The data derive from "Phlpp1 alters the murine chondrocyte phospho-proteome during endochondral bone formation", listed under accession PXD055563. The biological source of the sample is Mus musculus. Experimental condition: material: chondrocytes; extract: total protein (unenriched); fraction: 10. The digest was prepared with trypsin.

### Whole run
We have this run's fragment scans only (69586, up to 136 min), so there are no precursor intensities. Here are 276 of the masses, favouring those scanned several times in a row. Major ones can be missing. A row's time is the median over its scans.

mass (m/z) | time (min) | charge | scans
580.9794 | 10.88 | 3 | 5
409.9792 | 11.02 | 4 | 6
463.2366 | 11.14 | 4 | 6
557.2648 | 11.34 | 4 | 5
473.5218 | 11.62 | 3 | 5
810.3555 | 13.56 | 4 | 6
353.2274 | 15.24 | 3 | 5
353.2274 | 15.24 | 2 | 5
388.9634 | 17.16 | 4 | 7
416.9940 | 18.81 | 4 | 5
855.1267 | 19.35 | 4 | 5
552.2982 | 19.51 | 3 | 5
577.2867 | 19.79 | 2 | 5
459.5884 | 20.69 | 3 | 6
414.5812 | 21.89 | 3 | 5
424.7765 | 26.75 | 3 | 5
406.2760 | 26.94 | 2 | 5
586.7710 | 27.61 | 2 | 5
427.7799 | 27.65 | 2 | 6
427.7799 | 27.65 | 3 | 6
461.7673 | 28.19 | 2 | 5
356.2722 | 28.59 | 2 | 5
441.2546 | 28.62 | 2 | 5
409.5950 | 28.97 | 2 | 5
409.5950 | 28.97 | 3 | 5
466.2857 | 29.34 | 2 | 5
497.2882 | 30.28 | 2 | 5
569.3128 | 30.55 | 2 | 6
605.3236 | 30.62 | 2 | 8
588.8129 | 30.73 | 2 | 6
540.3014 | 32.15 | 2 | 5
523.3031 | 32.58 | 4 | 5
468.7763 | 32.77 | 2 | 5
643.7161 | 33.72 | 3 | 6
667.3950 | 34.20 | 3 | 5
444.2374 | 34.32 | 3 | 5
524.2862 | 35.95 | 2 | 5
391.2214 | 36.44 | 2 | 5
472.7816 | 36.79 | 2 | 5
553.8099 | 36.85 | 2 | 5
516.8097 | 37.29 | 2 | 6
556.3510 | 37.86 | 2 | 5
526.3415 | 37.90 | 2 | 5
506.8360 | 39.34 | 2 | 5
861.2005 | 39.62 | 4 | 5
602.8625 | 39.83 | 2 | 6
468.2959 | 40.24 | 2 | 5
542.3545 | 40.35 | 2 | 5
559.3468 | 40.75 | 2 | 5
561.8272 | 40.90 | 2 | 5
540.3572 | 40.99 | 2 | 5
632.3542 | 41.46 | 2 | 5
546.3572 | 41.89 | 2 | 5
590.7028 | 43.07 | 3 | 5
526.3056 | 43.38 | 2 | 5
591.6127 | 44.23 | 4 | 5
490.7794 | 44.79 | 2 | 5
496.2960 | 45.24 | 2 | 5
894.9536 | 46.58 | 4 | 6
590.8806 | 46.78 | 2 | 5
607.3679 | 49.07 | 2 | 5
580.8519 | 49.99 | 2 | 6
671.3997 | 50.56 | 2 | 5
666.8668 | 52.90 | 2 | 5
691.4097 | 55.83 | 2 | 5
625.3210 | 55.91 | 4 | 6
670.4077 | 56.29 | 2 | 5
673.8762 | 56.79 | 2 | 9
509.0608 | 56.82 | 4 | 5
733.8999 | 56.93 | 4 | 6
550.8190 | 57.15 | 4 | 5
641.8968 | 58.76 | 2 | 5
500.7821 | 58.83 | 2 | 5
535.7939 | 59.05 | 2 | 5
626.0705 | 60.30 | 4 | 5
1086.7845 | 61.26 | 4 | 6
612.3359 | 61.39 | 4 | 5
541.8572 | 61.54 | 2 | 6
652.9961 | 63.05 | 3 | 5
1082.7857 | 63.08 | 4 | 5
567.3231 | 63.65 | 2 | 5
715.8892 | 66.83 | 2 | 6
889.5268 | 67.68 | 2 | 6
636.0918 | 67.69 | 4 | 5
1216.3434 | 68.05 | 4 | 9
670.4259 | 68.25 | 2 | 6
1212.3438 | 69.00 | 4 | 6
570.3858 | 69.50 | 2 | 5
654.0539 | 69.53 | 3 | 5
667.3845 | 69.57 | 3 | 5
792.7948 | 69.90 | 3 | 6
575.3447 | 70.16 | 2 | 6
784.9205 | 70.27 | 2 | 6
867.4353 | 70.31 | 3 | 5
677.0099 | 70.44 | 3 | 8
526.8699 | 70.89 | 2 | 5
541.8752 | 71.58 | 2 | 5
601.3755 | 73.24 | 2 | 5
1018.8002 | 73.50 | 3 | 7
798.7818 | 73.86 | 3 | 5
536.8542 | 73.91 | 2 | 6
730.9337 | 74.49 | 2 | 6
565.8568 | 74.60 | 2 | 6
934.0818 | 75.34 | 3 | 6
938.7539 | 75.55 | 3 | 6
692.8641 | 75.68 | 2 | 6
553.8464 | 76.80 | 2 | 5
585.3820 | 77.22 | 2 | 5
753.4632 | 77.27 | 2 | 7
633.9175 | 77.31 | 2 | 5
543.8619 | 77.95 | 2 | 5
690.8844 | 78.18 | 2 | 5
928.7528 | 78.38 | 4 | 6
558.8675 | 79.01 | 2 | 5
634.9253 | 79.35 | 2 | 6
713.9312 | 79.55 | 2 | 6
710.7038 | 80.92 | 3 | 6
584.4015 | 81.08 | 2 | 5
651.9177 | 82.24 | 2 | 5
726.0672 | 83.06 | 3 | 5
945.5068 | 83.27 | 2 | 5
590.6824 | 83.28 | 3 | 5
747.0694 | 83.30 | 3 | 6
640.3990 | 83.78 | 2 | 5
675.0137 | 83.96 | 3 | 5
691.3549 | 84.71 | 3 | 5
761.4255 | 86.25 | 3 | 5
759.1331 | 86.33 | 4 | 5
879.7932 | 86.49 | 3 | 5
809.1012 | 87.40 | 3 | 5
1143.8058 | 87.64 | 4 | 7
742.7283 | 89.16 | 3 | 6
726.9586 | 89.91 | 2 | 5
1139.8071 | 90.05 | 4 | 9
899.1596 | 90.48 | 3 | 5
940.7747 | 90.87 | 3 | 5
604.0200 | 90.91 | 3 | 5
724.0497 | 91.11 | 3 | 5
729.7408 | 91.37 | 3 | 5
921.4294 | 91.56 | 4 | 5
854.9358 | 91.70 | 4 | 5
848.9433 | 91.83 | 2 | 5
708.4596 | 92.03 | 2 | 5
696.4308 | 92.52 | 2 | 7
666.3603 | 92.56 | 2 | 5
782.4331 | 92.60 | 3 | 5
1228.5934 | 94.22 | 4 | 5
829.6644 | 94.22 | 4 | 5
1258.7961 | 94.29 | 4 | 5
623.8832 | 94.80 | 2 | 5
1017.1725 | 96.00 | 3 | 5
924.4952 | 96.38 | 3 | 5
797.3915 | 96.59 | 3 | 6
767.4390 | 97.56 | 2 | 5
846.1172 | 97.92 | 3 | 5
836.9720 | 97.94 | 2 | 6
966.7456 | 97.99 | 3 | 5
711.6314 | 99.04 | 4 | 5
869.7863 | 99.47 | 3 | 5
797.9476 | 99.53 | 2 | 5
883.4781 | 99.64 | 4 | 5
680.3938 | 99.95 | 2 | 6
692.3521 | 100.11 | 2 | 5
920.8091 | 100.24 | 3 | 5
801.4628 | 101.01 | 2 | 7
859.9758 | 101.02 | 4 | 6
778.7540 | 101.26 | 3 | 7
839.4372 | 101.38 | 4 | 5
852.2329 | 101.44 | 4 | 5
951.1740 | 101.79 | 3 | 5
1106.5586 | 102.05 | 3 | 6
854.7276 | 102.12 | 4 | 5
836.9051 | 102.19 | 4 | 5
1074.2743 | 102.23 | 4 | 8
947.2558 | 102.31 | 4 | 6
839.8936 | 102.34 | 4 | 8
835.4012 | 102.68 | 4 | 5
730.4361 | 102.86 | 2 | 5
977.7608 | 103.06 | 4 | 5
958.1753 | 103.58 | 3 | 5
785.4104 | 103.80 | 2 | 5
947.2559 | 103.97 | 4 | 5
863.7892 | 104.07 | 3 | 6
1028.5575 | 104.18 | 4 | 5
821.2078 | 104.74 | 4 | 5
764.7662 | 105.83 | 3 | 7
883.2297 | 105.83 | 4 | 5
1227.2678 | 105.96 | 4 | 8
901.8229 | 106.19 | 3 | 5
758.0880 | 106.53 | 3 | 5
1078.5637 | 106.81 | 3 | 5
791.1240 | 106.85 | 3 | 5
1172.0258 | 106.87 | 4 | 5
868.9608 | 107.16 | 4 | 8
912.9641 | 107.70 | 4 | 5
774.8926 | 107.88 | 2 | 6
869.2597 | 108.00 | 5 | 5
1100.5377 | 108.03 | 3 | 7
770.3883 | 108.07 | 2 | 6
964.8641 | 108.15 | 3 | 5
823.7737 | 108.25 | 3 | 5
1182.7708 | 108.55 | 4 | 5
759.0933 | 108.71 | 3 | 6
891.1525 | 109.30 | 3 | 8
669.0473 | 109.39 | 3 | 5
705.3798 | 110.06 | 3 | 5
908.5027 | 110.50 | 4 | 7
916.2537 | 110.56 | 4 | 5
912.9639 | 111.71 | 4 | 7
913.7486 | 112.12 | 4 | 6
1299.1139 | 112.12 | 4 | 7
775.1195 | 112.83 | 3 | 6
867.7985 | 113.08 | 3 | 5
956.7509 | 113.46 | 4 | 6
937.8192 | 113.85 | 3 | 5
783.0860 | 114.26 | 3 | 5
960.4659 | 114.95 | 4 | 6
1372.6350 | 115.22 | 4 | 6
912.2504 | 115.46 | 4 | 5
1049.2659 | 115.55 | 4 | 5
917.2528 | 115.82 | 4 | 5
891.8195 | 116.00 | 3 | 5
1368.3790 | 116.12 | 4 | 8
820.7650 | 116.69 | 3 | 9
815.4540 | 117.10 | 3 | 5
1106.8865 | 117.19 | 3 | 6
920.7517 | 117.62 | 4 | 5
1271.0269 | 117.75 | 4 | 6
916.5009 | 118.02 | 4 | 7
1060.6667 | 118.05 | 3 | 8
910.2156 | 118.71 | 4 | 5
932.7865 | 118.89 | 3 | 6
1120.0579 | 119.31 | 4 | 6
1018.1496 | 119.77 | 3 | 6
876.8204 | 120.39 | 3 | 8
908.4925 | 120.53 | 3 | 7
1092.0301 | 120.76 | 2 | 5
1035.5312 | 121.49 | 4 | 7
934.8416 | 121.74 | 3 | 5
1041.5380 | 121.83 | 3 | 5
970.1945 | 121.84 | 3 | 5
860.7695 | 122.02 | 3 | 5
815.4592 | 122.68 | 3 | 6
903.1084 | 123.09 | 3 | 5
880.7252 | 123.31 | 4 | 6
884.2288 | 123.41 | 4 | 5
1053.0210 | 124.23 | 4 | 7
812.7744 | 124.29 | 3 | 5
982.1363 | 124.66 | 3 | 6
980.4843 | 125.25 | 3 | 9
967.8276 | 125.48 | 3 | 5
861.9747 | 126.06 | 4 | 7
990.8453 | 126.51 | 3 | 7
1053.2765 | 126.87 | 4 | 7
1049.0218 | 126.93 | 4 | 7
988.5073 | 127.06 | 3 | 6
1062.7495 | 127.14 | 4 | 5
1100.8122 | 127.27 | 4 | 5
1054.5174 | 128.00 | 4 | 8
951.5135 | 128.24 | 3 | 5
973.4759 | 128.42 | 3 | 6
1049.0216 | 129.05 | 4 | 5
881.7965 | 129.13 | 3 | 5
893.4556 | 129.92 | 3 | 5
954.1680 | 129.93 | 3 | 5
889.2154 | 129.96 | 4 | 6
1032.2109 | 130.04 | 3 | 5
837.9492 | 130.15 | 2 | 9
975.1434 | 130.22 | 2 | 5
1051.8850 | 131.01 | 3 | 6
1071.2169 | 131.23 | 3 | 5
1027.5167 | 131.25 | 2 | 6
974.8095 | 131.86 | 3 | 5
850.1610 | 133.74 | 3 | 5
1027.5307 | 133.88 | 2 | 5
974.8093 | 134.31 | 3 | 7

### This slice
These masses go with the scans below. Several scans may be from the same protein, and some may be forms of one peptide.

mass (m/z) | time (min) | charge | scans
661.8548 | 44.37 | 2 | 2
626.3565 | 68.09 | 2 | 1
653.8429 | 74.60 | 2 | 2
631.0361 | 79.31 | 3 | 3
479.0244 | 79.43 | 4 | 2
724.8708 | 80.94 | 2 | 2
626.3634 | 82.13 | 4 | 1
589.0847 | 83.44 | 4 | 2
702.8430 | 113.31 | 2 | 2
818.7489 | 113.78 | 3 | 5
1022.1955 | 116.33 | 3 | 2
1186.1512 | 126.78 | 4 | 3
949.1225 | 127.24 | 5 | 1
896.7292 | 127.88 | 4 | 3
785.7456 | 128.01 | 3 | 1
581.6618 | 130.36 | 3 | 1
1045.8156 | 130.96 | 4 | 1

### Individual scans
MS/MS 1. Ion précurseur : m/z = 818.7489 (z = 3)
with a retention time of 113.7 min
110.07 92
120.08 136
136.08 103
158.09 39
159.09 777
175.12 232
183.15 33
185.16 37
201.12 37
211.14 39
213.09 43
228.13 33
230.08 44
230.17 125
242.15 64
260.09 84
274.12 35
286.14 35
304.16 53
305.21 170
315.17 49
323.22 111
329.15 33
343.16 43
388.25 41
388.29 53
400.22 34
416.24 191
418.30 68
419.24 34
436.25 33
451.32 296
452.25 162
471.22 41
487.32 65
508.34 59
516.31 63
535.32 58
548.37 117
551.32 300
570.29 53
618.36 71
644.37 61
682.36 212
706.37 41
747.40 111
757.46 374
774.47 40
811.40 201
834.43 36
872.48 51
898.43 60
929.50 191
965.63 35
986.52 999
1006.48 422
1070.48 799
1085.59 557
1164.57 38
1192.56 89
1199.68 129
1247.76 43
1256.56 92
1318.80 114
Ion assignments: y(1) +R = 175.12; y(2) +E = 304.16; y(4) +VL = 516.31; y(5) +Q = 644.37; y(6) +L = 757.46; y(7) +D = 872.48; y(8) +G = 929.50; y(9) +G = 986.52; y(10) +V = 1085.59; b(1) +[TMTpro]-M[Oxidation] = 452.25; b(2) +V = 551.32; b(3) +M = 682.36; b(4) +E = 811.40; b(5) +S = 898.43; b(7) +GD = 1070.48; b(8) +W = 1256.56; y(1)-NH3 = 158.09; y(3)-NH3 = 400.22; b(2)-CH4SO = 487.32; b(3)-CH4SO = 618.36; b(4)-CH4SO = 747.40; b(5)-CH4SO = 834.43; b(7)-CH4SO = 1006.48; b(8)-CH4SO = 1192.56; int(QV) = 228.13; int(GGD) = 230.08; int(LQ) = 242.15; int(SGD) = 260.09; int(VGGD) = 329.15; int(GGDL) = 343.16; imm. W = 159.09; intact tag = 305.21
Top hit: [TMTpro]-M[Oxidation]VMESGDWLVGGDLQVLER - fairly high; else [TMTpro]-MVM[Oxidation]ESGDWLVGGDLQVLER - very low
Protein: Bifunctional 3'-phosphoadenosine 5'-phosphosulfate synthase 2 (Papss2, O88428)

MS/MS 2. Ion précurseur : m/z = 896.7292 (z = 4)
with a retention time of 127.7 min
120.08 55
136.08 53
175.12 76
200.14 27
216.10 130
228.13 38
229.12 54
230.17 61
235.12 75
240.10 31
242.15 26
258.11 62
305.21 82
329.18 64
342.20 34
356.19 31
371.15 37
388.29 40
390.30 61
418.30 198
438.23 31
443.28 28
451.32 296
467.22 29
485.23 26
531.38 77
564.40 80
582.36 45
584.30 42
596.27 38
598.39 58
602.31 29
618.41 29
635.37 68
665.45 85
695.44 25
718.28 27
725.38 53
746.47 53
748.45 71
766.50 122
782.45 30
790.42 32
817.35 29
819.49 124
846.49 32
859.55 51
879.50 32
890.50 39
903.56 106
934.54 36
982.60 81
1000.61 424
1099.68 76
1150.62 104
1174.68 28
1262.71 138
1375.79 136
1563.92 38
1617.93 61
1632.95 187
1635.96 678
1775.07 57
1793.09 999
Ion assignments: y(1) +K[TMTpro] = 451.32; y(2) +I = 564.40; y(3) +T = 665.45; y(4) +T = 766.50; y(5) +H = 903.56; y(6) +P = 1000.61; y(7) +V = 1099.68; b(2) +TN = 216.10; b(3) +L = 329.18; b(6) +SSV = 602.31; y(5)-H2O++ = 443.28; y(6)-H2O = 982.60; b(5)-H2O = 485.23; b(6)-H2O = 584.30; int(VEL) = 342.20; int(VQQ) = 356.19; intact tag = 305.21
Top hit: TNLSSVSDC[Carbamidomethyl]VQQVVELLQEQNIVPHTTIK[TMTpro] - fairly high
Protein: Bifunctional 3'-phosphoadenosine 5'-phosphosulfate synthase 2 (Papss2, O88428)

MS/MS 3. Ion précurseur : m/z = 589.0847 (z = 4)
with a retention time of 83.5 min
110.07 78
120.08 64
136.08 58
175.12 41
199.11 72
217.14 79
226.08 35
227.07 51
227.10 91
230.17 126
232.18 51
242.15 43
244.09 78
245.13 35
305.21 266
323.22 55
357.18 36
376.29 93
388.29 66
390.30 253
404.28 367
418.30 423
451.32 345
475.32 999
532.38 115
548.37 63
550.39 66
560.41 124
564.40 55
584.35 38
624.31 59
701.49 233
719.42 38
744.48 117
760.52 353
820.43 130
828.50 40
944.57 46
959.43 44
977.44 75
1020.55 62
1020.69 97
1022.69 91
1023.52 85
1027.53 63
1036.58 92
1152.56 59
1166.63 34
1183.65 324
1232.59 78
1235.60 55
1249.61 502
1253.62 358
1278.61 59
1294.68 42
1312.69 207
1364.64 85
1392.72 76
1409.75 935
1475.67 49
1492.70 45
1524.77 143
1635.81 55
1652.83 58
Ion assignments: y(1) +K[TMTpro] = 451.32; y(3) +HR = 744.48; y(5) +YE = 1036.58; y(6) +F = 1183.65; y(7) +E = 1312.69; y(8) +P = 1409.75; y(9) +D = 1524.77; y(10) +Q = 1652.83; b(1) +[TMTpro]-V = 404.28; b(2) +A = 475.32; b(4) +LL = 701.49; b(6) +QD = 944.57; y(6)-NH3 = 1166.63; y(7)-H2O = 1294.68; y(8)-NH3 = 1392.72; y(10)-NH3 = 1635.81; a(1) = 376.29; a(3) = 560.41; int(PE-CO) = 199.11; int(PE) = 227.10; int(LQ) = 242.15; int(QD) = 244.09; int(LQD) = 357.18; imm. H = 110.07; imm. F = 120.08; imm. Y = 136.08; intact tag = 305.21
Top hit: [TMTpro]-VALLQDPEFYEHRK[TMTpro] - high
Protein: Bifunctional 3'-phosphoadenosine 5'-phosphosulfate synthase 2 (Papss2, O88428)

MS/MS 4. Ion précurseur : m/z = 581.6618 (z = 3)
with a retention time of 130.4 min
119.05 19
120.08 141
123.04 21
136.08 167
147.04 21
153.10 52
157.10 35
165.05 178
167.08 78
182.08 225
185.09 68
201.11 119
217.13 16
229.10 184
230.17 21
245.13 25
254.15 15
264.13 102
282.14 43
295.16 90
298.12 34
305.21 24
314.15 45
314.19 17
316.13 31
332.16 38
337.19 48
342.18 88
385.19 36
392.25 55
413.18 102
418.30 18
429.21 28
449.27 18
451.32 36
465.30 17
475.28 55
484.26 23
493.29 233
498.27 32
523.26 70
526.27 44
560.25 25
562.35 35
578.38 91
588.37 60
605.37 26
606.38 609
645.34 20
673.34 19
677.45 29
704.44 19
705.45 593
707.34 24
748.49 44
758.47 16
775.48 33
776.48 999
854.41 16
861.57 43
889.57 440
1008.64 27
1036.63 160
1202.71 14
Ion assignments: y(1) +Y = 182.08; y(2) +L = 295.16; y(4) +PM = 523.26; y(6) +PS = 707.34; y(7) +F = 854.41; b(1) +[TMTpro]-S = 392.25; b(2) +T = 493.29; b(3) +I = 606.38; b(4) +V = 705.45; b(5) +A = 776.48; b(6) +I = 889.57; b(7) +F = 1036.63; b(2)-H2O = 475.28; b(3)-H2O = 588.37; b(5)-H2O = 758.47; b(9)-H2O = 1202.71; a(2) = 465.30; a(3) = 578.38; a(4) = 677.45; a(5) = 748.49; a(6) = 861.57; a(7) = 1008.64; int(PS-CO) = 157.10; int(PS-H2O) = 167.08; int(PS) = 185.09; int(PM-CO) = 201.11; int(FP-CO) = 217.13; int(PM) = 229.10; int(FP) = 245.13; int(PSP-H2O) = 264.13; int(PSP) = 282.14; int(SPM-H2O) = 298.12; int(FPS-H2O) = 314.15; int(SPM) = 316.13; int(FPS) = 332.16; int(PML) = 342.18; int(PSPM) = 413.18; int(FPSP) = 429.21; int(PSPML) = 526.27; imm. F = 120.08; imm. Y = 136.08; intact tag = 305.21
Top hit: [TMTpro]-STIVAIFPSPMLY - high
Protein: Bifunctional 3'-phosphoadenosine 5'-phosphosulfate synthase 2 (Papss2, O88428)

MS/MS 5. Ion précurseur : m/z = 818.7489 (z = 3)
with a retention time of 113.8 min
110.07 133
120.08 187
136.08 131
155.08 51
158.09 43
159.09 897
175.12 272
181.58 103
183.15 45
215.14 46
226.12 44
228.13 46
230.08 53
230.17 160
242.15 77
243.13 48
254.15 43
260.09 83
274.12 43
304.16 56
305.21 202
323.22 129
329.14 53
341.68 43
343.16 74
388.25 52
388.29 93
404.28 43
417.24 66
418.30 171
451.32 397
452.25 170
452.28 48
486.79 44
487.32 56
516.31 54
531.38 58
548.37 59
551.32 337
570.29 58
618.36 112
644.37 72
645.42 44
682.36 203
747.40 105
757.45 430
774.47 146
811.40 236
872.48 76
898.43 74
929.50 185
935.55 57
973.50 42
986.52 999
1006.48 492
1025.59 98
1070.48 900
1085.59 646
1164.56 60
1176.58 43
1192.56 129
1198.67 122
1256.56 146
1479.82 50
Same precursor as scan 1 and at about the same time. Recurring here: scan 1's y(2), y(4), y(5), y(6), y(7), y(8), y(9) and y(10).
Ion assignments: y(1) +R = 175.12; y(2) +E = 304.16; y(3) +L = 417.24; y(4) +V = 516.31; y(5) +Q = 644.37; y(6) +L = 757.45; y(7) +D = 872.48; y(8) +G = 929.50; y(9) +G = 986.52; y(10) +V = 1085.59; y(11) +L = 1198.67; b(1) +[TMTpro]-M[Oxidation] = 452.25; b(2) +V = 551.32; b(3) +M = 682.36; b(4) +E = 811.40; b(5) +S = 898.43; b(7) +GD = 1070.48; b(8) +W = 1256.56; y(1)-NH3 = 158.09; b(2)-CH4SO = 487.32; b(3)-CH4SO = 618.36; b(4)-CH4SO = 747.40; b(7)-CH4SO = 1006.48; b(8)-CH4SO = 1192.56; int(LE-CO) = 215.14; int(QV) = 228.13; int(GGD) = 230.08; int(LQ) = 242.15; int(LE) = 243.13; int(SGD) = 260.09; int(VGGD) = 329.14; int(GGDL) = 343.16; imm. W = 159.09; intact tag = 305.21
Top hit: [TMTpro]-M[Oxidation]VMESGDWLVGGDLQVLER - high
Protein: Bifunctional 3'-phosphoadenosine 5'-phosphosulfate synthase 2 (Papss2, O88428)

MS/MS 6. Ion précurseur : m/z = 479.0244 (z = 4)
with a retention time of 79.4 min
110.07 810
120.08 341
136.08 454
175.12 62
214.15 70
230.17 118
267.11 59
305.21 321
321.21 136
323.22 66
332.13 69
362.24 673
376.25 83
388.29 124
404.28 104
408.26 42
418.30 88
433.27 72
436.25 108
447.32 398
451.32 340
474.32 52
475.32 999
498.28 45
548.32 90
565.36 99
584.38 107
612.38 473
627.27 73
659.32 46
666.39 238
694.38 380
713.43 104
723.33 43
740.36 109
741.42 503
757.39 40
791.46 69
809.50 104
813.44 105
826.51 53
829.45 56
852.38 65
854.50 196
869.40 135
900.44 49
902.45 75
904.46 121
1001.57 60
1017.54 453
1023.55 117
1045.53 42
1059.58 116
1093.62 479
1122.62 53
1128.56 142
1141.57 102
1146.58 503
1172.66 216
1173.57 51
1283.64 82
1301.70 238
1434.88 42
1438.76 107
Ion assignments: y(1) +K[TMTpro] = 451.32; y(2) +N = 565.36; y(4) +PE[Cation:Na] = 813.44; y(6) +FV = 1059.58; y(7) +L = 1172.66; y(8) +E = 1301.70; y(9) +H = 1438.76; b(1) +[TMTpro]-G = 362.24; b(2) +I = 475.32; b(3) +H = 612.38; b(4) +E = 741.42; b(5) +L = 854.50; b(6) +F = 1001.57; a(2) = 447.32; a(3) = 584.38; a(4) = 713.43; a(5) = 826.51; int(HE) = 267.11; imm. H = 110.07; imm. F = 120.08; intact tag = 305.21
Top hit: [TMTpro]-GIHELFVPENK[TMTpro] with a sodium ion in place of a proton (+21.982 Da); the site is not settled - fairly high
Protein: Bifunctional 3'-phosphoadenosine 5'-phosphosulfate synthase 2 (Papss2, O88428)

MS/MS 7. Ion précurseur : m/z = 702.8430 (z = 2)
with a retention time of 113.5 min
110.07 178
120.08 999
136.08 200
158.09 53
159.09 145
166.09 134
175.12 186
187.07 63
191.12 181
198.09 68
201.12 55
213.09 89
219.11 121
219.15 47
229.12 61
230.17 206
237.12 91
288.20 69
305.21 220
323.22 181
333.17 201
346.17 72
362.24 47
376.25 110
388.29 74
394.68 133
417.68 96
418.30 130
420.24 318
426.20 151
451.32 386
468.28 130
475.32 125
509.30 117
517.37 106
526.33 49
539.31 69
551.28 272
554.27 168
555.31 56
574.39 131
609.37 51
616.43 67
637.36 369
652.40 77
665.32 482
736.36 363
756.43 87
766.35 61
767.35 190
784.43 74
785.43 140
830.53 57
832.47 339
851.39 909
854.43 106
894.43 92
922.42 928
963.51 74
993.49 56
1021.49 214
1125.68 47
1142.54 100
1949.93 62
Ion assignments: y(1) +F = 166.09; y(2) +A = 237.12; b(1) +[TMTpro]-D = 420.24; b(2) +M = 551.28; b(3) +N = 665.32; b(4) +A = 736.36; b(5) +D = 851.39; b(6) +A = 922.42; b(7) +V = 1021.49; y(2)-H2O = 219.11; a(6) = 894.43; a(7) = 993.49; int(AD) = 187.07; imm. F = 120.08; intact tag = 305.21
Top hit: [TMTpro]-DMNADAVFAF - high
Protein: Bifunctional 3'-phosphoadenosine 5'-phosphosulfate synthase 2 (Papss2, O88428) (or a close relative)

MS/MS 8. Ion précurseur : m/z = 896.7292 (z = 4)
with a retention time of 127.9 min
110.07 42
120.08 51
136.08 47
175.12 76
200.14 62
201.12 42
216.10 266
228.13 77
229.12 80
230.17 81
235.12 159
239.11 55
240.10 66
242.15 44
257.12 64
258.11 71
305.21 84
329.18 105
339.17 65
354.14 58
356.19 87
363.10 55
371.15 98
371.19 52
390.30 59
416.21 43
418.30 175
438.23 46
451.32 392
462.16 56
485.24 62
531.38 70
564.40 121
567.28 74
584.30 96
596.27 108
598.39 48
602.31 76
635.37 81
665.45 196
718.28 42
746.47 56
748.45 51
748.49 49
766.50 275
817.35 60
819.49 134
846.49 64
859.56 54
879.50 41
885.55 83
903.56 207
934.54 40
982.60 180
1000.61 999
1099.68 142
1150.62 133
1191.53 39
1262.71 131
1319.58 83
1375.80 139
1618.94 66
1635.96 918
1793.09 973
The same precursor as scan 2 and at about the same time. The peaks in common include scan 2's b(6), y(1), y(2), y(3), y(4), y(5), y(6) and y(7).
Ion assignments: y(1) +K[TMTpro] = 451.32; y(2) +I = 564.40; y(3) +T = 665.45; y(4) +T = 766.50; y(5) +H = 903.56; y(6) +P = 1000.61; y(7) +V = 1099.68; b(2) +TN = 216.10; b(3) +L = 329.18; b(4) +S = 416.21; b(6) +SV = 602.31; b(11) = 1191.53; b(12) +Q = 1319.58; y(4)-H2O = 748.49; y(5)-H2O = 885.55; y(6)-H2O = 982.60; b(5)-H2O = 485.24; b(6)-H2O = 584.30; int(NL-CO) = 200.14; int(LS) = 201.12; int(NL) = 228.13; int(VE) = 229.12; int(PH) = 235.12; int(HT) = 239.11; int(QE-H2O) = 240.10; int(LQ) = 242.15; int(QQ) = 257.12; int(QE) = 258.11; int(VQQ) = 356.19; int(SDC[Carbamidomethyl]) = 363.10; int(LQE) = 371.19; int(VSDC[Carbamidomethyl]) = 462.16; imm. H = 110.07; intact tag = 305.21
Top hit: TNLSSVSDC[Carbamidomethyl]VQQVVELLQEQNIVPHTTIK[TMTpro] - fairly high
Protein: Bifunctional 3'-phosphoadenosine 5'-phosphosulfate synthase 2 (Papss2, O88428)

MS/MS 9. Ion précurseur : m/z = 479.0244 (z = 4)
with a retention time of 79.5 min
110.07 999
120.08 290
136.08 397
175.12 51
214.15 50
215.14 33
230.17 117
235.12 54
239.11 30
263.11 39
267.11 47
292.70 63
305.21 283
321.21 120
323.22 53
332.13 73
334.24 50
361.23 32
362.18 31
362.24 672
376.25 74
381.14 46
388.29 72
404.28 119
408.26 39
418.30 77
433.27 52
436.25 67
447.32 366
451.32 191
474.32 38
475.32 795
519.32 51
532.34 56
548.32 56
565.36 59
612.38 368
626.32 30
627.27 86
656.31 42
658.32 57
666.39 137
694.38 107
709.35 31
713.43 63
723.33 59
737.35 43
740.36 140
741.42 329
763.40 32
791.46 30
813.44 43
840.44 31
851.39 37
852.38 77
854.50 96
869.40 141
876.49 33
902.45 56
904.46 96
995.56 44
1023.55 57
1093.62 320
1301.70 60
The same precursor as scan 6 and at about the same time. Shared peaks include scan 6's b(2), b(3), b(4), b(5), y(1), y(2), y(4) and y(8).
Ion assignments: y(1) +K[TMTpro] = 451.32; y(2) +N = 565.36; y(4) +PE[Cation:Na] = 813.44; y(8) = 1301.70; b(1) +[TMTpro]-G = 362.24; b(2) +I = 475.32; b(3) +H = 612.38; b(4) +E = 741.42; b(5) +L = 854.50; a(1) = 334.24; a(2) = 447.32; a(4) = 713.43; int(HE-CO) = 239.11; int(HE) = 267.11; imm. H = 110.07; imm. F = 120.08; intact tag = 305.21
Top hit: [TMTpro]-GIHELFVPENK[TMTpro] and a sodium ion in place of a proton (+21.982 Da), position not fixed by the fragments - fairly high
Protein: Bifunctional 3'-phosphoadenosine 5'-phosphosulfate synthase 2 (Papss2, O88428)

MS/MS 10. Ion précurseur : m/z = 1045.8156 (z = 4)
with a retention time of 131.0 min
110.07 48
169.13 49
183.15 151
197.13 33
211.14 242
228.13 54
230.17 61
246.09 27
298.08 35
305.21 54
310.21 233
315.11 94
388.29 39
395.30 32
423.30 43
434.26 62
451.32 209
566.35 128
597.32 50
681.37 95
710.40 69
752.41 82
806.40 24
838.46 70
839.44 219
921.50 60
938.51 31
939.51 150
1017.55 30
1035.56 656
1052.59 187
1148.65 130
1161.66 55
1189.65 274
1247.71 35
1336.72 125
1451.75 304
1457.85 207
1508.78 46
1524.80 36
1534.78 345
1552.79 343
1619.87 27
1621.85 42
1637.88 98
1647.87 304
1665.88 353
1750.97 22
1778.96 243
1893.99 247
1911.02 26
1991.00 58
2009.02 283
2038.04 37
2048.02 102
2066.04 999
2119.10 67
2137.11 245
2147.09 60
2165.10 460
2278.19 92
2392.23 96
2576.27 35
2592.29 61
Ion assignments: y(1) +K[TMTpro] = 451.32; y(2) +D = 566.35; y(3) +D = 681.37; y(4) +A = 752.41; y(5) +S = 839.44; y(6) +V = 938.51; y(7) +P = 1035.56; y(8) +L = 1148.65; y(9) +V = 1247.71; y(11) +PI = 1457.85; b(1) +[TMTpro]-E = 434.26; b(2) +Y = 597.32; b(3) +L = 710.40; b(4) +Q = 838.46; b(5) +T = 939.51; b(6) +L = 1052.59; b(7) +H = 1189.65; b(8) +F = 1336.72; b(9) +D = 1451.75; b(10) +T = 1552.79; b(11) +L = 1665.88; b(12) +L = 1778.96; b(13) +D = 1893.99; b(14) +D = 2009.02; b(15) +G = 2066.04; b(16) +V = 2165.10; b(17) +I = 2278.19; b(18) +N = 2392.23; b(26)++ = 1621.85; y(7)-H2O = 1017.55; b(5)-H2O = 921.50; b(10)-H2O = 1534.78; b(11)-H2O = 1647.87; b(14)-H2O = 1991.00; b(15)-H2O = 2048.02; b(16)-H2O = 2147.09; b(20)-H2O = 2592.29; a(7) = 1161.66; a(10) = 1524.80; a(11) = 1637.88; a(12) = 1750.97; a(15) = 2038.04; a(16) = 2137.11; int(PV-CO) = 169.13; int(IP-CO) = 183.15; int(PV) = 197.13; int(IP) = 211.14; int(IN) = 228.13; int(NM) = 246.09; int(PIV) = 310.21; int(IPIV) = 423.30; imm. H = 110.07; intact tag = 305.21
Top hit: [TMTpro]-EYLQTLHFDTLLDDGVINMSIPIVLPVSADDK[TMTpro] - high
Protein: a variant or close relative of Bifunctional 3'-phosphoadenosine 5'-phosphosulfate synthase 2 (Papss2, O88428)

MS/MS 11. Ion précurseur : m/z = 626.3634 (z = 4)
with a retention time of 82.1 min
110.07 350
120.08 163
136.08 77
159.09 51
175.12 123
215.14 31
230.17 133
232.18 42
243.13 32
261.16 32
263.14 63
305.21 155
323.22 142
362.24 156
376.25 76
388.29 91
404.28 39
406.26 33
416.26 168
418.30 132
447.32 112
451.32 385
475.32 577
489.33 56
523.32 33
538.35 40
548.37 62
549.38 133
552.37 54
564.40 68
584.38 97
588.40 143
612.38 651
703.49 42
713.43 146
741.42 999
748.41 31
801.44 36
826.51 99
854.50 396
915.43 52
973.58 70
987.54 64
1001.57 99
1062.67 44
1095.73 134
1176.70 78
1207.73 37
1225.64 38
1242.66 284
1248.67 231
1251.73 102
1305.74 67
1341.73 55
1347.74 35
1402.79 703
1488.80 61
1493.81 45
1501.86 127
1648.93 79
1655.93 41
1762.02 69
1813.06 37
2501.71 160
Against scan 6, the neutral mass is about 589.36 Da heavier. Shared peaks include scan 6's b(1), b(2), b(3), b(4), b(5) and b(6). Shifted by that mass: scan 6's y(4) to 1402.79 (y(9) here), y(6) to 1648.93 (y(11) here), y(7) to 1762.02 (y(12) here).
Ion assignments: y(1) +R = 175.12; y(3) +QI = 416.26; y(7) = 1176.70; y(8) +E = 1305.74; y(9) +P = 1402.79; y(10) +V = 1501.86; y(11) +F = 1648.93; y(12) +L = 1762.02; b(1) +[TMTpro]-G = 362.24; b(2) +I = 475.32; b(3) +H = 612.38; b(4) +E = 741.42; b(5) +L = 854.50; b(6) +F = 1001.57; y(6)-NH3++ = 523.32; a(2) = 447.32; a(3) = 584.38; a(4) = 713.43; a(5) = 826.51; a(6) = 973.58; int(EL-CO) = 215.14; int(EL) = 243.13; int(LF) = 261.16; int(PENK[TMTpro]VD) = 987.54; imm. H = 110.07; imm. F = 120.08; intact tag = 305.21
Top hit: [TMTpro]-GIHELFVPENK[TMTpro]VDQIR - high
Protein: Bifunctional 3'-phosphoadenosine 5'-phosphosulfate synthase 2 (Papss2, O88428)

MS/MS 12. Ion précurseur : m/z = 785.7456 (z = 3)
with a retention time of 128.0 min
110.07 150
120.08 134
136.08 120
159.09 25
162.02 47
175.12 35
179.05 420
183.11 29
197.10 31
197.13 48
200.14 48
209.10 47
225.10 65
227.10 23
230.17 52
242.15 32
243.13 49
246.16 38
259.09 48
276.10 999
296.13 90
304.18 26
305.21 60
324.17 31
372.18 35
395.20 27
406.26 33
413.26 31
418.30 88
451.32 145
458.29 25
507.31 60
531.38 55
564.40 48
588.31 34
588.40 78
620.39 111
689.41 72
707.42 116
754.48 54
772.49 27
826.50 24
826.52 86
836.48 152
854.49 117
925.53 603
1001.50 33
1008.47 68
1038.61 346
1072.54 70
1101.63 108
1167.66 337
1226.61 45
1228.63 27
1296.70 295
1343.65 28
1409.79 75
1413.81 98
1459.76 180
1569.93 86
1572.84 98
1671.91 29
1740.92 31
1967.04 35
Ion assignments: y(1) +C[Carbamidomethyl] = 179.05; y(2) +P = 276.10; b(1) +[TMTpro]-T = 406.26; b(2) +T = 507.31; b(3) +I = 620.39; b(4) +S = 707.42; b(5) +F = 854.49; b(6) +A = 925.53; b(7) +L = 1038.61; b(8) +E = 1167.66; b(9) +E = 1296.70; b(10) +Y = 1459.76; b(11) +L = 1572.84; b(12) +V = 1671.91; b(15) +SHA = 1967.04; b(4)-H2O = 689.41; b(5)-H2O = 836.48; b(13)-H2O = 1740.92; a(5) = 826.50; int(SH-CO) = 197.10; int(HA) = 209.10; int(SH) = 225.10; int(LE) = 243.13; int(EE) = 259.09; int(SHA) = 296.13; int(VSH) = 324.17; int(LEE) = 372.18; int(VSHA) = 395.20; imm. H = 110.07; imm. F = 120.08; imm. Y = 136.08; intact tag = 305.21
Top hit: [TMTpro]-TTISFALEEYLVSHAIPC[Carbamidomethyl] - high
Protein: Bifunctional 3'-phosphoadenosine 5'-phosphosulfate synthase 2 (Papss2, O88428)

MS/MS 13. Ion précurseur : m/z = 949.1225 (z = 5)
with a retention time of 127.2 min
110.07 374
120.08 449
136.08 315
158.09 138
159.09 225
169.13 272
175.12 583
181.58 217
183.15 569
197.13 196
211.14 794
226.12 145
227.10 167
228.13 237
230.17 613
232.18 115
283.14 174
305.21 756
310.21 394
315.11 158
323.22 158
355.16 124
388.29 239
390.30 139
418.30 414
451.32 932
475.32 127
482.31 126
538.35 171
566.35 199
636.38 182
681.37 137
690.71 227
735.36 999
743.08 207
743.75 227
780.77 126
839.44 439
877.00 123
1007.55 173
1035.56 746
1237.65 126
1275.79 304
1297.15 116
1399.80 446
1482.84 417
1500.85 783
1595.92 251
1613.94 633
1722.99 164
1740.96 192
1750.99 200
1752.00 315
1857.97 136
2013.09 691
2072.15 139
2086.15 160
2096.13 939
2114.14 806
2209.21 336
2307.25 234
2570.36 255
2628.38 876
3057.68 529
Compared with scan 10, the neutral mass is about 561.34 Da heavier. Recurring here: that scan's y(1), y(2), y(3), y(5) and y(7). Moved by the same mass: scan 10's b(4) to 1399.80 (b(6) here), b(5) to 1500.85 (b(7) here), b(6) to 1613.94 (b(8) here), b(7) to 1750.99 (b(9) here), b(9) to 2013.09 (b(11) here).
Ion assignments: y(1) +K[TMTpro] = 451.32; y(2) +D = 566.35; y(3) +D = 681.37; y(5) +SA = 839.44; y(7) +PV = 1035.56; b(5)++ = 636.38; b(6) +Q = 1399.80; b(7) +T = 1500.85; b(8) +L = 1613.94; b(9) +H = 1750.99; b(11) +FD = 2013.09; b(12) +T = 2114.14; b(13)+++ +L = 743.08; b(14)+++ +L = 780.77; b(16) +DD = 2570.36; b(7)-H2O = 1482.84; b(8)-H2O = 1595.92; b(12)-H2O = 2096.13; b(13)-H2O = 2209.21; a(9) = 1722.99; a(12) = 2086.15; int(PV-CO) = 169.13; int(IP-CO) = 183.15; int(PV) = 197.13; int(IP) = 211.14; int(IN) = 228.13; int(PIV) = 310.21; imm. H = 110.07; imm. F = 120.08; imm. Y = 136.08; intact tag = 305.21; b(9) M+1 = 1752.00
Top hit: [TMTpro]-EK[TMTpro]EYLQTLHFDTLLDDGVINMSIPIVLPVSADDK[TMTpro] - fairly high
Protein: a variant or close relative of Bifunctional 3'-phosphoadenosine 5'-phosphosulfate synthase 2 (Papss2, O88428)

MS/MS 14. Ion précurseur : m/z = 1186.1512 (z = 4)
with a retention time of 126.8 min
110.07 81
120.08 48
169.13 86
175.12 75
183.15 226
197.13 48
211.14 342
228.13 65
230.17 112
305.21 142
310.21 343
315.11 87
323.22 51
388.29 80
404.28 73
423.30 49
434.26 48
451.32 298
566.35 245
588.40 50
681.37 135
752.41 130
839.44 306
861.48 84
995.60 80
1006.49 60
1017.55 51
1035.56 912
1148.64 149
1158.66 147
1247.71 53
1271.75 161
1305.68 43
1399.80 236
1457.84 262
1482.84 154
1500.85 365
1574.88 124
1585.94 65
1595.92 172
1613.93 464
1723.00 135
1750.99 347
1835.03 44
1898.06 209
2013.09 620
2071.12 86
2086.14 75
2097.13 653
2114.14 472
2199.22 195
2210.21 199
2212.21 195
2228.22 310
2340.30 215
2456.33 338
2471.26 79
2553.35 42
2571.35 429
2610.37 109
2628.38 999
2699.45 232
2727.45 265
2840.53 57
Same neutral mass as scan 13, at another charge and at about the same time. The peaks in common include scan 13's b(9), b(11), b(12), y(1), y(2), y(3), y(5) and y(7).
Ion assignments: y(1) +K[TMTpro] = 451.32; y(2) +D = 566.35; y(3) +D = 681.37; y(4) +A = 752.41; y(5) +S = 839.44; y(7) +PV = 1035.56; y(8) +L = 1148.64; y(9) +V = 1247.71; y(11) +PI = 1457.84; b(1) +[TMTpro]-E = 434.26; b(3) +K[TMTpro]E = 995.60; b(4) +Y = 1158.66; b(5) +L = 1271.75; b(6) +Q = 1399.80; b(7) +T = 1500.85; b(8) +L = 1613.93; b(9) +H = 1750.99; b(10) +F = 1898.06; b(11) +D = 2013.09; b(12) +T = 2114.14; b(14) +LL = 2340.30; y(7)-H2O = 1017.55; b(7)-H2O = 1482.84; b(8)-H2O = 1595.92; b(16)-NH3 = 2553.35; b(17)-NH3 = 2610.37; b(17)-NH3++ = 1305.68; a(8) = 1585.94; a(9) = 1723.00; a(12) = 2086.14; int(PV-CO) = 169.13; int(IP-CO) = 183.15; int(PV) = 197.13; int(IP) = 211.14; int(IN) = 228.13; int(PIV) = 310.21; int(IPIV) = 423.30; imm. H = 110.07; imm. F = 120.08; intact tag = 305.21
Top hit: [TMTpro]-EK[TMTpro]EYLQTLHFDTLLDDGVINMSIPIVLPVSADDK[TMTpro] - high
Protein: a variant or close relative of Bifunctional 3'-phosphoadenosine 5'-phosphosulfate synthase 2 (Papss2, O88428)

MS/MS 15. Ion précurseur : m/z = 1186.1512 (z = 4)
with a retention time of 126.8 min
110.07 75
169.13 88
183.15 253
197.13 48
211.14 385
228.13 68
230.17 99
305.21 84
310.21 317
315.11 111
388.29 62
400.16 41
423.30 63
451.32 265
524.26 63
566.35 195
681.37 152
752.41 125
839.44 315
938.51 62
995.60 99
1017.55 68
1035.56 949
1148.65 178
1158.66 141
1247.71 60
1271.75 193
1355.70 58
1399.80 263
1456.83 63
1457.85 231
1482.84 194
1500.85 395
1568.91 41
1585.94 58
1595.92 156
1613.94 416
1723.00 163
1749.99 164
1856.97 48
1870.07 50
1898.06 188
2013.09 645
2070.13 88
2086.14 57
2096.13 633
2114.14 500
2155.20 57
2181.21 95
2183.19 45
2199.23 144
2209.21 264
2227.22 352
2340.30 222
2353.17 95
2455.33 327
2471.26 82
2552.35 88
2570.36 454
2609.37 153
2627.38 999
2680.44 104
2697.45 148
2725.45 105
Same precursor as scan 14 and at about the same time. The peaks in common include that scan's y(2), y(3), y(4), y(5), y(7), y(8), y(9) and y(11).
Ion assignments: y(1) +K[TMTpro] = 451.32; y(2) +D = 566.35; y(3) +D = 681.37; y(4) +A = 752.41; y(5) +S = 839.44; y(6) +V = 938.51; y(7) +P = 1035.56; y(8) +L = 1148.65; y(9) +V = 1247.71; y(11) +PI = 1457.85; b(3) +[TMTpro]-EK[TMTpro]E = 995.60; b(4) +Y = 1158.66; b(5) +L = 1271.75; b(6) +Q = 1399.80; b(7) +T = 1500.85; b(8) +L = 1613.94; b(10) +HF = 1898.06; b(11) +D = 2013.09; b(12) +T = 2114.14; b(13) +L = 2227.22; b(14) +L = 2340.30; b(15) +D = 2455.33; b(16) +D = 2570.36; b(17) +G = 2627.38; y(7)-H2O = 1017.55; y(18)-NH3 = 2155.20; b(7)-H2O = 1482.84; b(8)-H2O = 1595.92; b(12)-H2O = 2096.13; b(13)-H2O = 2209.21; b(16)-H2O = 2552.35; b(17)-H2O = 2609.37; a(8) = 1585.94; a(10) = 1870.07; a(12) = 2086.14; a(13) = 2199.23; int(PV-CO) = 169.13; int(IP-CO) = 183.15; int(PV) = 197.13; int(IP) = 211.14; int(IN) = 228.13; int(PIV) = 310.21; int(HFD) = 400.16; int(IPIV) = 423.30; imm. H = 110.07; intact tag = 305.21
Top hit: [TMTpro]-EK[TMTpro]EYLQTLHFDTLLDDGVINMSIPIVLPVSADDK[TMTpro] - high
Protein: a variant or close relative of Bifunctional 3'-phosphoadenosine 5'-phosphosulfate synthase 2 (Papss2, O88428)

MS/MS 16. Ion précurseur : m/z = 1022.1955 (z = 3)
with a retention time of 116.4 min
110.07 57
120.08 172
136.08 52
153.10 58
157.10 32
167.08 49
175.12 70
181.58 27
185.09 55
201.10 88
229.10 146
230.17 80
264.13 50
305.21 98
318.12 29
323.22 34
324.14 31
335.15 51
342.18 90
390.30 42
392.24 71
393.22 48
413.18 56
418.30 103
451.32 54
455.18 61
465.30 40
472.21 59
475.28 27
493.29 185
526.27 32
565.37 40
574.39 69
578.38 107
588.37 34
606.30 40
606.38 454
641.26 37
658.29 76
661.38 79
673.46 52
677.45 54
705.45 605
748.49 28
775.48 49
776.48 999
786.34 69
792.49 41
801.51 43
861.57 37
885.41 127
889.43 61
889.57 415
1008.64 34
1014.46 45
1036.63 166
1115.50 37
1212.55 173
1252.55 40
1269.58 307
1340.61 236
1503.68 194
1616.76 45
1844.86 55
Relative to scan 4, this peptide measures about 1321.60 Da heavier. Recurring here: scan 4's b(1), b(2), b(3), b(4), b(5), b(6) and b(7). Shifted by that mass: that scan's y(1) to 1503.68 (y(12) here), y(2) to 1616.76 (y(13) here), y(4) to 1844.86 (y(15) here).
Ion assignments: y(1) +R = 175.12; y(2) +C[Carbamidomethyl] = 335.15; y(3) +H = 472.21; y(4) +W = 658.29; y(5) +Q = 786.34; y(6) +V = 885.41; y(7) +E = 1014.46; y(8) +T = 1115.50; y(9) +P = 1212.55; y(10) +G = 1269.58; y(11) +A = 1340.61; y(12) +Y = 1503.68; y(13) +L = 1616.76; y(15) +PM = 1844.86; b(1) +[TMTpro]-S = 392.24; b(2) +T = 493.29; b(3) +I = 606.38; b(4) +V = 705.45; b(5) +A = 776.48; b(6) +I = 889.57; b(7) +F = 1036.63; y(2)-NH3 = 318.12; y(3)-NH3 = 455.18; y(4)-NH3 = 641.26; y(10)-NH3 = 1252.55; b(2)-H2O = 475.28; b(3)-H2O = 588.37; a(2) = 465.30; a(3) = 578.38; a(4) = 677.45; a(5) = 748.49; a(6) = 861.57; a(7) = 1008.64; int(PS-CO) = 157.10; int(PS-H2O) = 167.08; int(PS) = 185.09; int(PM-CO) = 201.10; int(PM) = 229.10; int(WH) = 324.14; int(PML) = 342.18; int(PSPM) = 413.18; int(PSPML) = 526.27; imm. H = 110.07; imm. F = 120.08; imm. Y = 136.08; intact tag = 305.21
Top hit: [TMTpro]-STIVAIFPSPMLYAGPTEVQWHC[Carbamidomethyl]R - high
Protein: Bifunctional 3'-phosphoadenosine 5'-phosphosulfate synthase 2 (Papss2, O88428)

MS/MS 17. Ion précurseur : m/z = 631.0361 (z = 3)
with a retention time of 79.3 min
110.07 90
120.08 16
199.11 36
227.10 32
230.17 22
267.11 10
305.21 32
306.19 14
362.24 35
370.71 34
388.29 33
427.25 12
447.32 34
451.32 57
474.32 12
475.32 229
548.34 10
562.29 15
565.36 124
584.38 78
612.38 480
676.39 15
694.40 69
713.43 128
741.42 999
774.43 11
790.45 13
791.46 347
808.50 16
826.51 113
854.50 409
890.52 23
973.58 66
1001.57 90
Relative to scan 6, the neutral mass is about 21.98 Da lighter. The peaks in common include that scan's b(1), b(2), b(3), b(4), b(5), b(6), y(1) and y(2). Moved by the same mass: scan 6's y(4) to 791.46.
Ion assignments: y(1) +K[TMTpro] = 451.32; y(2) +N = 565.36; y(3) +E = 694.40; y(4) +P = 791.46; y(5) +V = 890.52; b(1) +[TMTpro]-G = 362.24; b(2) +I = 475.32; b(3) +H = 612.38; b(4) +E = 741.42; b(5) +L = 854.50; b(6) +F = 1001.57; y(2)-NH3 = 548.34; y(3)-H2O = 676.39; y(4)-NH3 = 774.43; a(2) = 447.32; a(3) = 584.38; a(4) = 713.43; a(5) = 826.51; a(6) = 973.58; int(PE-CO) = 199.11; int(PE) = 227.10; int(HE) = 267.11; imm. H = 110.07; imm. F = 120.08; intact tag = 305.21
Top hit: [TMTpro]-GIHELFVPENK[TMTpro] - high
Protein: Bifunctional 3'-phosphoadenosine 5'-phosphosulfate synthase 2 (Papss2, O88428)

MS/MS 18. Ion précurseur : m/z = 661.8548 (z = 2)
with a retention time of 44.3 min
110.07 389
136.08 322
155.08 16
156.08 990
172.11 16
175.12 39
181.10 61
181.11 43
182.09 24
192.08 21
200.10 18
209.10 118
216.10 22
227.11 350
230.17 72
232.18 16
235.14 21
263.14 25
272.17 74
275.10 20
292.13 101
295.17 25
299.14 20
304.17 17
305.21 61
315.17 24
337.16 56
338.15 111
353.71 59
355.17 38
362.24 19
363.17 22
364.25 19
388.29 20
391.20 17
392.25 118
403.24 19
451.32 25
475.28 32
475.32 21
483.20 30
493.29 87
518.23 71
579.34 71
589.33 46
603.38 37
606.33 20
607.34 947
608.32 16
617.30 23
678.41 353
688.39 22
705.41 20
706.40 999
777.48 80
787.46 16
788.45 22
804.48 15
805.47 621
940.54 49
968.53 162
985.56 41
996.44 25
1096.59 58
Ion assignments: y(1) +H = 156.08; y(2) +A = 227.11; y(3) +Q = 355.17; y(4) +Y = 518.23; y(5) +V = 617.30; b(1) +[TMTpro]-S = 392.25; b(2) +T = 493.29; b(3) +N = 607.34; b(4) +V = 706.40; b(5) +V = 805.47; b(6) +Y = 968.53; b(7) +Q = 1096.59; y(2)-H2O = 209.10; y(3)-H2O = 337.16; y(3)-NH3 = 338.15; b(2)-H2O = 475.28; b(3)-H2O = 589.33; b(4)-H2O = 688.39; b(5)-H2O = 787.46; b(5)-NH3 = 788.45; a(1) = 364.25; a(3) = 579.34; a(4) = 678.41; a(5) = 777.48; a(6) = 940.54; int(QA-CO) = 172.11; int(QA) = 200.10; int(TN) = 216.10; int(VY-CO) = 235.14; int(VY) = 263.14; int(YQ) = 292.13; int(TNV) = 315.17; int(YQA) = 363.17; int(VYQ) = 391.20; imm. H = 110.07; imm. Y = 136.08; intact tag = 305.21
Top hit: [TMTpro]-STNVVYQAH - high
Protein: Bifunctional 3'-phosphoadenosine 5'-phosphosulfate synthase 2 (Papss2, O88428)

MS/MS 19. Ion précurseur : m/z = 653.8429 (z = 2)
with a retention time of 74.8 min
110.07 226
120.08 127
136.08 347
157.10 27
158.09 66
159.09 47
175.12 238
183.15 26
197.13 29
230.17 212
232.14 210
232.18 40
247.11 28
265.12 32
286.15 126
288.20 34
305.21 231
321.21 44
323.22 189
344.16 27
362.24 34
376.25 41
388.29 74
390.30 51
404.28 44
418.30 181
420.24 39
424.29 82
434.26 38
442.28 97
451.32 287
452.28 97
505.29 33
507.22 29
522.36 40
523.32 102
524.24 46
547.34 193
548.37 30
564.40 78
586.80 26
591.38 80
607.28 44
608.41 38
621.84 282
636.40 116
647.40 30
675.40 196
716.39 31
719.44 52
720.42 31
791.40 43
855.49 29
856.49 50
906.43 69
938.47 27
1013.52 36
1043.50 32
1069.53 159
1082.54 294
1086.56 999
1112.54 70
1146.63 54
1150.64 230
Ion assignments: y(1) +R = 175.12; y(2) +G = 232.14; y(4) +YE = 524.24; b(1) +[TMTpro]-F = 452.28; b(2) +A = 523.32; b(3) +L = 636.40; y(1)-NH3 = 158.09; y(3)-NH3 = 344.16; y(4)-NH3 = 507.22; y(5)-CH4SO = 607.28; y(7)-CH4SO = 791.40; b(4)-CH4SO = 719.44; a(1) = 424.29; a(3) = 608.41; precursor-CH4SO++ = 621.84; imm. F = 120.08; imm. Y = 136.08; intact tag = 305.21
Top hit: [TMTpro]-FALM[Oxidation]YEGR - high
Protein: Bifunctional 3'-phosphoadenosine 5'-phosphosulfate synthase 2 (Papss2, O88428)

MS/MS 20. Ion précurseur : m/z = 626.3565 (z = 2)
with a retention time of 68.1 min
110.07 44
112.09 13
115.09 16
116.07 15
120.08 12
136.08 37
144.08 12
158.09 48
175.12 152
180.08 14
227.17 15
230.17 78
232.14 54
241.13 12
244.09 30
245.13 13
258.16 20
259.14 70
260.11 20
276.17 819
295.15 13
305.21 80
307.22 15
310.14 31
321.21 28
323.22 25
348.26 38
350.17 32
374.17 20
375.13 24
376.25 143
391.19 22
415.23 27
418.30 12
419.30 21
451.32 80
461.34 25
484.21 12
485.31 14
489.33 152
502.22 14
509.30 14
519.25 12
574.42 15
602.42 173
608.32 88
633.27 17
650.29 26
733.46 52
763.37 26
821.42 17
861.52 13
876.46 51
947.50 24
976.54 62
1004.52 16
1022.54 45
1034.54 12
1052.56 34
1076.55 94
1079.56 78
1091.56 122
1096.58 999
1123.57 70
Ion assignments: y(1) +R = 175.12; y(2) +T = 276.17; y(3) +D = 391.19; y(4) +Q = 519.25; y(5) +M = 650.29; y(6) +L = 763.37; y(7) +L = 876.46; b(1) +[TMTpro]-A = 376.25; b(2) +L = 489.33; b(3) +L = 602.42; b(4) +M = 733.46; b(5) +Q = 861.52; b(6) +D = 976.54; y(1)-NH3 = 158.09; y(2)-H2O = 258.16; y(2)-NH3 = 259.14; y(3)-NH3 = 374.17; y(4)-NH3 = 502.22; y(5)-NH3 = 633.27; a(1) = 348.26; a(2) = 461.34; a(3) = 574.42; int(LL) = 227.17; int(QD) = 244.09; int(LM) = 245.13; int(MQ) = 260.11; int(MQD) = 375.13; imm. R-NH3 = 112.09; intact tag = 305.21
Top hit: [TMTpro]-ALLMQDTR - high
Protein: Bifunctional 3'-phosphoadenosine 5'-phosphosulfate synthase 2 (Papss2, O88428)

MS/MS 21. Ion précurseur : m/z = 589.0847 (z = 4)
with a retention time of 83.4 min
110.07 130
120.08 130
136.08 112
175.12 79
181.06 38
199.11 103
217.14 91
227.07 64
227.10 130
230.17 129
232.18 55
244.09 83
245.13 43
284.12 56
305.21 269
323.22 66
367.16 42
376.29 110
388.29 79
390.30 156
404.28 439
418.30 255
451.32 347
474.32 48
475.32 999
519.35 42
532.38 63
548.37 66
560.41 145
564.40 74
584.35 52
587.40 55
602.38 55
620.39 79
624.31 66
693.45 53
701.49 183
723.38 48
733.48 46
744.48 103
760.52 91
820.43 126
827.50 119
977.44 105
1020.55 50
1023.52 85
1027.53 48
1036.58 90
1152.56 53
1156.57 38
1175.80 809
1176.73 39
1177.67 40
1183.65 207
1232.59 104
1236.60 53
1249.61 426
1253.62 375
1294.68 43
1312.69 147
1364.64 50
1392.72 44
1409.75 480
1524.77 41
The same precursor as scan 3 and at about the same time. The peaks in common include scan 3's b(4), y(1), y(3), y(5), y(6), y(7), y(8) and y(9).
Ion assignments: y(1) +K[TMTpro] = 451.32; y(3) +HR = 744.48; y(5) +YE = 1036.58; y(6) +F = 1183.65; y(7) +E = 1312.69; y(8) +P = 1409.75; y(9) +D = 1524.77; b(1) +[TMTpro]-V = 404.28; b(2) +A = 475.32; b(4) +LL = 701.49; y(7)-H2O = 1294.68; y(8)-NH3 = 1392.72; a(1) = 376.29; a(3) = 560.41; int(PE-CO) = 199.11; int(PE) = 227.10; int(QD) = 244.09; imm. H = 110.07; imm. F = 120.08; imm. Y = 136.08; intact tag = 305.21
Top hit: [TMTpro]-VALLQDPEFYEHRK[TMTpro] - high
Protein: Bifunctional 3'-phosphoadenosine 5'-phosphosulfate synthase 2 (Papss2, O88428)

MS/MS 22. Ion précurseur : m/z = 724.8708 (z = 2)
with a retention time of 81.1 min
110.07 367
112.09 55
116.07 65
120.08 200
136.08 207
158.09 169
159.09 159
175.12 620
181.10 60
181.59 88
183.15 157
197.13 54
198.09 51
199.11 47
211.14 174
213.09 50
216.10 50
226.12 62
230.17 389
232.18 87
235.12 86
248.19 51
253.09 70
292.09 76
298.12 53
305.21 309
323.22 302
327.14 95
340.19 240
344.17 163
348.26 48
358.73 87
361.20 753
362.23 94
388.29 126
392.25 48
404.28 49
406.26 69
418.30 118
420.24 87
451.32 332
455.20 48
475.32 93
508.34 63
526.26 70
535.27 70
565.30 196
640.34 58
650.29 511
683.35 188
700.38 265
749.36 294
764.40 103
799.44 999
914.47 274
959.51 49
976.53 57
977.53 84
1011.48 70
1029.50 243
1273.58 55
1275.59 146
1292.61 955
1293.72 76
Ion assignments: y(1) +R = 175.12; y(2) +W = 361.20; y(5) +PLE = 700.38; y(6) +V = 799.44; y(7) +D = 914.47; y(8) +D = 1029.50; b(1) +[TMTpro]-D = 420.24; b(2) +D = 535.27; b(3) +D = 650.29; b(4) +V = 749.36; b(6) +PL = 959.51; y(1)-NH3 = 158.09; y(2)-NH3 = 344.17; y(5)-NH3 = 683.35; a(1) = 392.25; int(PL-CO) = 183.15; int(VP) = 197.13; int(PL) = 211.14; int(PLE) = 340.19; int(PLEW) = 526.26; imm. R-NH3 = 112.09; imm. W = 159.09; intact tag = 305.21
Top hit: [TMTpro]-DDDVPLEWR - high
Protein: Bifunctional 3'-phosphoadenosine 5'-phosphosulfate synthase 2 (Papss2, O88428)

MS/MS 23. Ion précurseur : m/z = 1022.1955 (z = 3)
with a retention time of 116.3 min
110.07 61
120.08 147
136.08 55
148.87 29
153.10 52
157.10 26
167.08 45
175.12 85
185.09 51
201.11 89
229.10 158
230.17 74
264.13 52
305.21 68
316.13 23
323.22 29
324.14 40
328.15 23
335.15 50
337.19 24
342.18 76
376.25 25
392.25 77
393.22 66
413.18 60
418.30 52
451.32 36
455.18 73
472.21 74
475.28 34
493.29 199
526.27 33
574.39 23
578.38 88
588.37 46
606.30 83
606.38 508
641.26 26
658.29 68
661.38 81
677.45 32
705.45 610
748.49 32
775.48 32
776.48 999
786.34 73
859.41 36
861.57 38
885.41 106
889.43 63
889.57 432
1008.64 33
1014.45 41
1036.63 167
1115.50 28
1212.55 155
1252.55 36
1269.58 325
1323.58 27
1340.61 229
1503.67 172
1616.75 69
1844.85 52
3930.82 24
Same precursor as scan 16 and at about the same time. The peaks in common include scan 16's y(7), y(8), y(9), y(10), y(11), y(12), y(13) and y(15).
Ion assignments: y(1) +R = 175.12; y(2) +C[Carbamidomethyl] = 335.15; y(3) +H = 472.21; y(4) +W = 658.29; y(5) +Q = 786.34; y(6) +V = 885.41; y(7) +E = 1014.45; y(8) +T = 1115.50; y(9) +P = 1212.55; y(10) +G = 1269.58; y(11) +A = 1340.61; y(12) +Y = 1503.67; y(13) +L = 1616.75; y(15) +PM = 1844.85; b(1) +[TMTpro]-S = 392.25; b(2) +T = 493.29; b(3) +I = 606.38; b(4) +V = 705.45; b(5) +A = 776.48; b(6) +I = 889.57; b(7) +F = 1036.63; y(3)-NH3 = 455.18; y(4)-NH3 = 641.26; y(10)-NH3 = 1252.55; y(11)-NH3 = 1323.58; b(2)-H2O = 475.28; b(3)-H2O = 588.37; a(3) = 578.38; a(4) = 677.45; a(5) = 748.49; a(6) = 861.57; a(7) = 1008.64; int(PS-CO) = 157.10; int(PS-H2O) = 167.08; int(PS) = 185.09; int(PM-CO) = 201.11; int(PM) = 229.10; int(SPM) = 316.13; int(WH) = 324.14; int(PTE) = 328.15; int(PML) = 342.18; int(PSPM) = 413.18; int(PSPML) = 526.27; imm. H = 110.07; imm. F = 120.08; imm. Y = 136.08; intact tag = 305.21
Top hit: [TMTpro]-STIVAIFPSPMLYAGPTEVQWHC[Carbamidomethyl]R - high
Protein: Bifunctional 3'-phosphoadenosine 5'-phosphosulfate synthase 2 (Papss2, O88428)

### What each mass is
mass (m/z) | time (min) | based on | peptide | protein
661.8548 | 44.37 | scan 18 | [TMTpro]-STNVVYQAH | Papss2
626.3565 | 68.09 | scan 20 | [TMTpro]-ALLMQDTR | Papss2
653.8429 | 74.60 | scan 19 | [TMTpro]-FALM[Oxidation]YEGR | Papss2
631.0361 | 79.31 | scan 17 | [TMTpro]-GIHELFVPENK[TMTpro] | Papss2
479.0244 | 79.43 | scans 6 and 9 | [TMTpro]-GIHELFVPENK[TMTpro] with a sodium ion in place of a proton (+21.982 Da); the site is not settled | Papss2
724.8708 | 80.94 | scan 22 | [TMTpro]-DDDVPLEWR | Papss2
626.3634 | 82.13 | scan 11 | [TMTpro]-GIHELFVPENK[TMTpro]VDQIR | Papss2
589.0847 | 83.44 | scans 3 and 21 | [TMTpro]-VALLQDPEFYEHRK[TMTpro] | Papss2
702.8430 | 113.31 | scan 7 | [TMTpro]-DMNADAVFAF | Papss2 (or a close relative)
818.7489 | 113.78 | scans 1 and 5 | [TMTpro]-M[Oxidation]VMESGDWLVGGDLQVLER | Papss2
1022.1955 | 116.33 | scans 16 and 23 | [TMTpro]-STIVAIFPSPMLYAGPTEVQWHC[Carbamidomethyl]R | Papss2
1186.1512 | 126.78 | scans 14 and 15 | [TMTpro]-EK[TMTpro]EYLQTLHFDTLLDDGVINMSIPIVLPVSADDK[TMTpro] | a variant or close relative of Papss2
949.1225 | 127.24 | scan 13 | [TMTpro]-EK[TMTpro]EYLQTLHFDTLLDDGVINMSIPIVLPVSADDK[TMTpro] | a variant or close relative of Papss2
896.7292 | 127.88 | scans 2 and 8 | TNLSSVSDC[Carbamidomethyl]VQQVVELLQEQNIVPHTTIK[TMTpro] | Papss2
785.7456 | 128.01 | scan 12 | [TMTpro]-TTISFALEEYLVSHAIPC[Carbamidomethyl] | Papss2
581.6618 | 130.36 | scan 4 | [TMTpro]-STIVAIFPSPMLY | Papss2
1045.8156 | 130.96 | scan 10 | [TMTpro]-EYLQTLHFDTLLDDGVINMSIPIVLPVSADDK[TMTpro] | a variant or close relative of Papss2

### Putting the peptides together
- Scans 1, 2, 3, 4, 5, 6, 7, 8, 9, 10, 11, 12, 13, 14, 15, 16, 17, 18, 19, 20, 21, 22 and 23: 15 peptides of Bifunctional 3'-phosphoadenosine 5'-phosphosulfate synthase 2 (Papss2, O88428) or of its close relatives.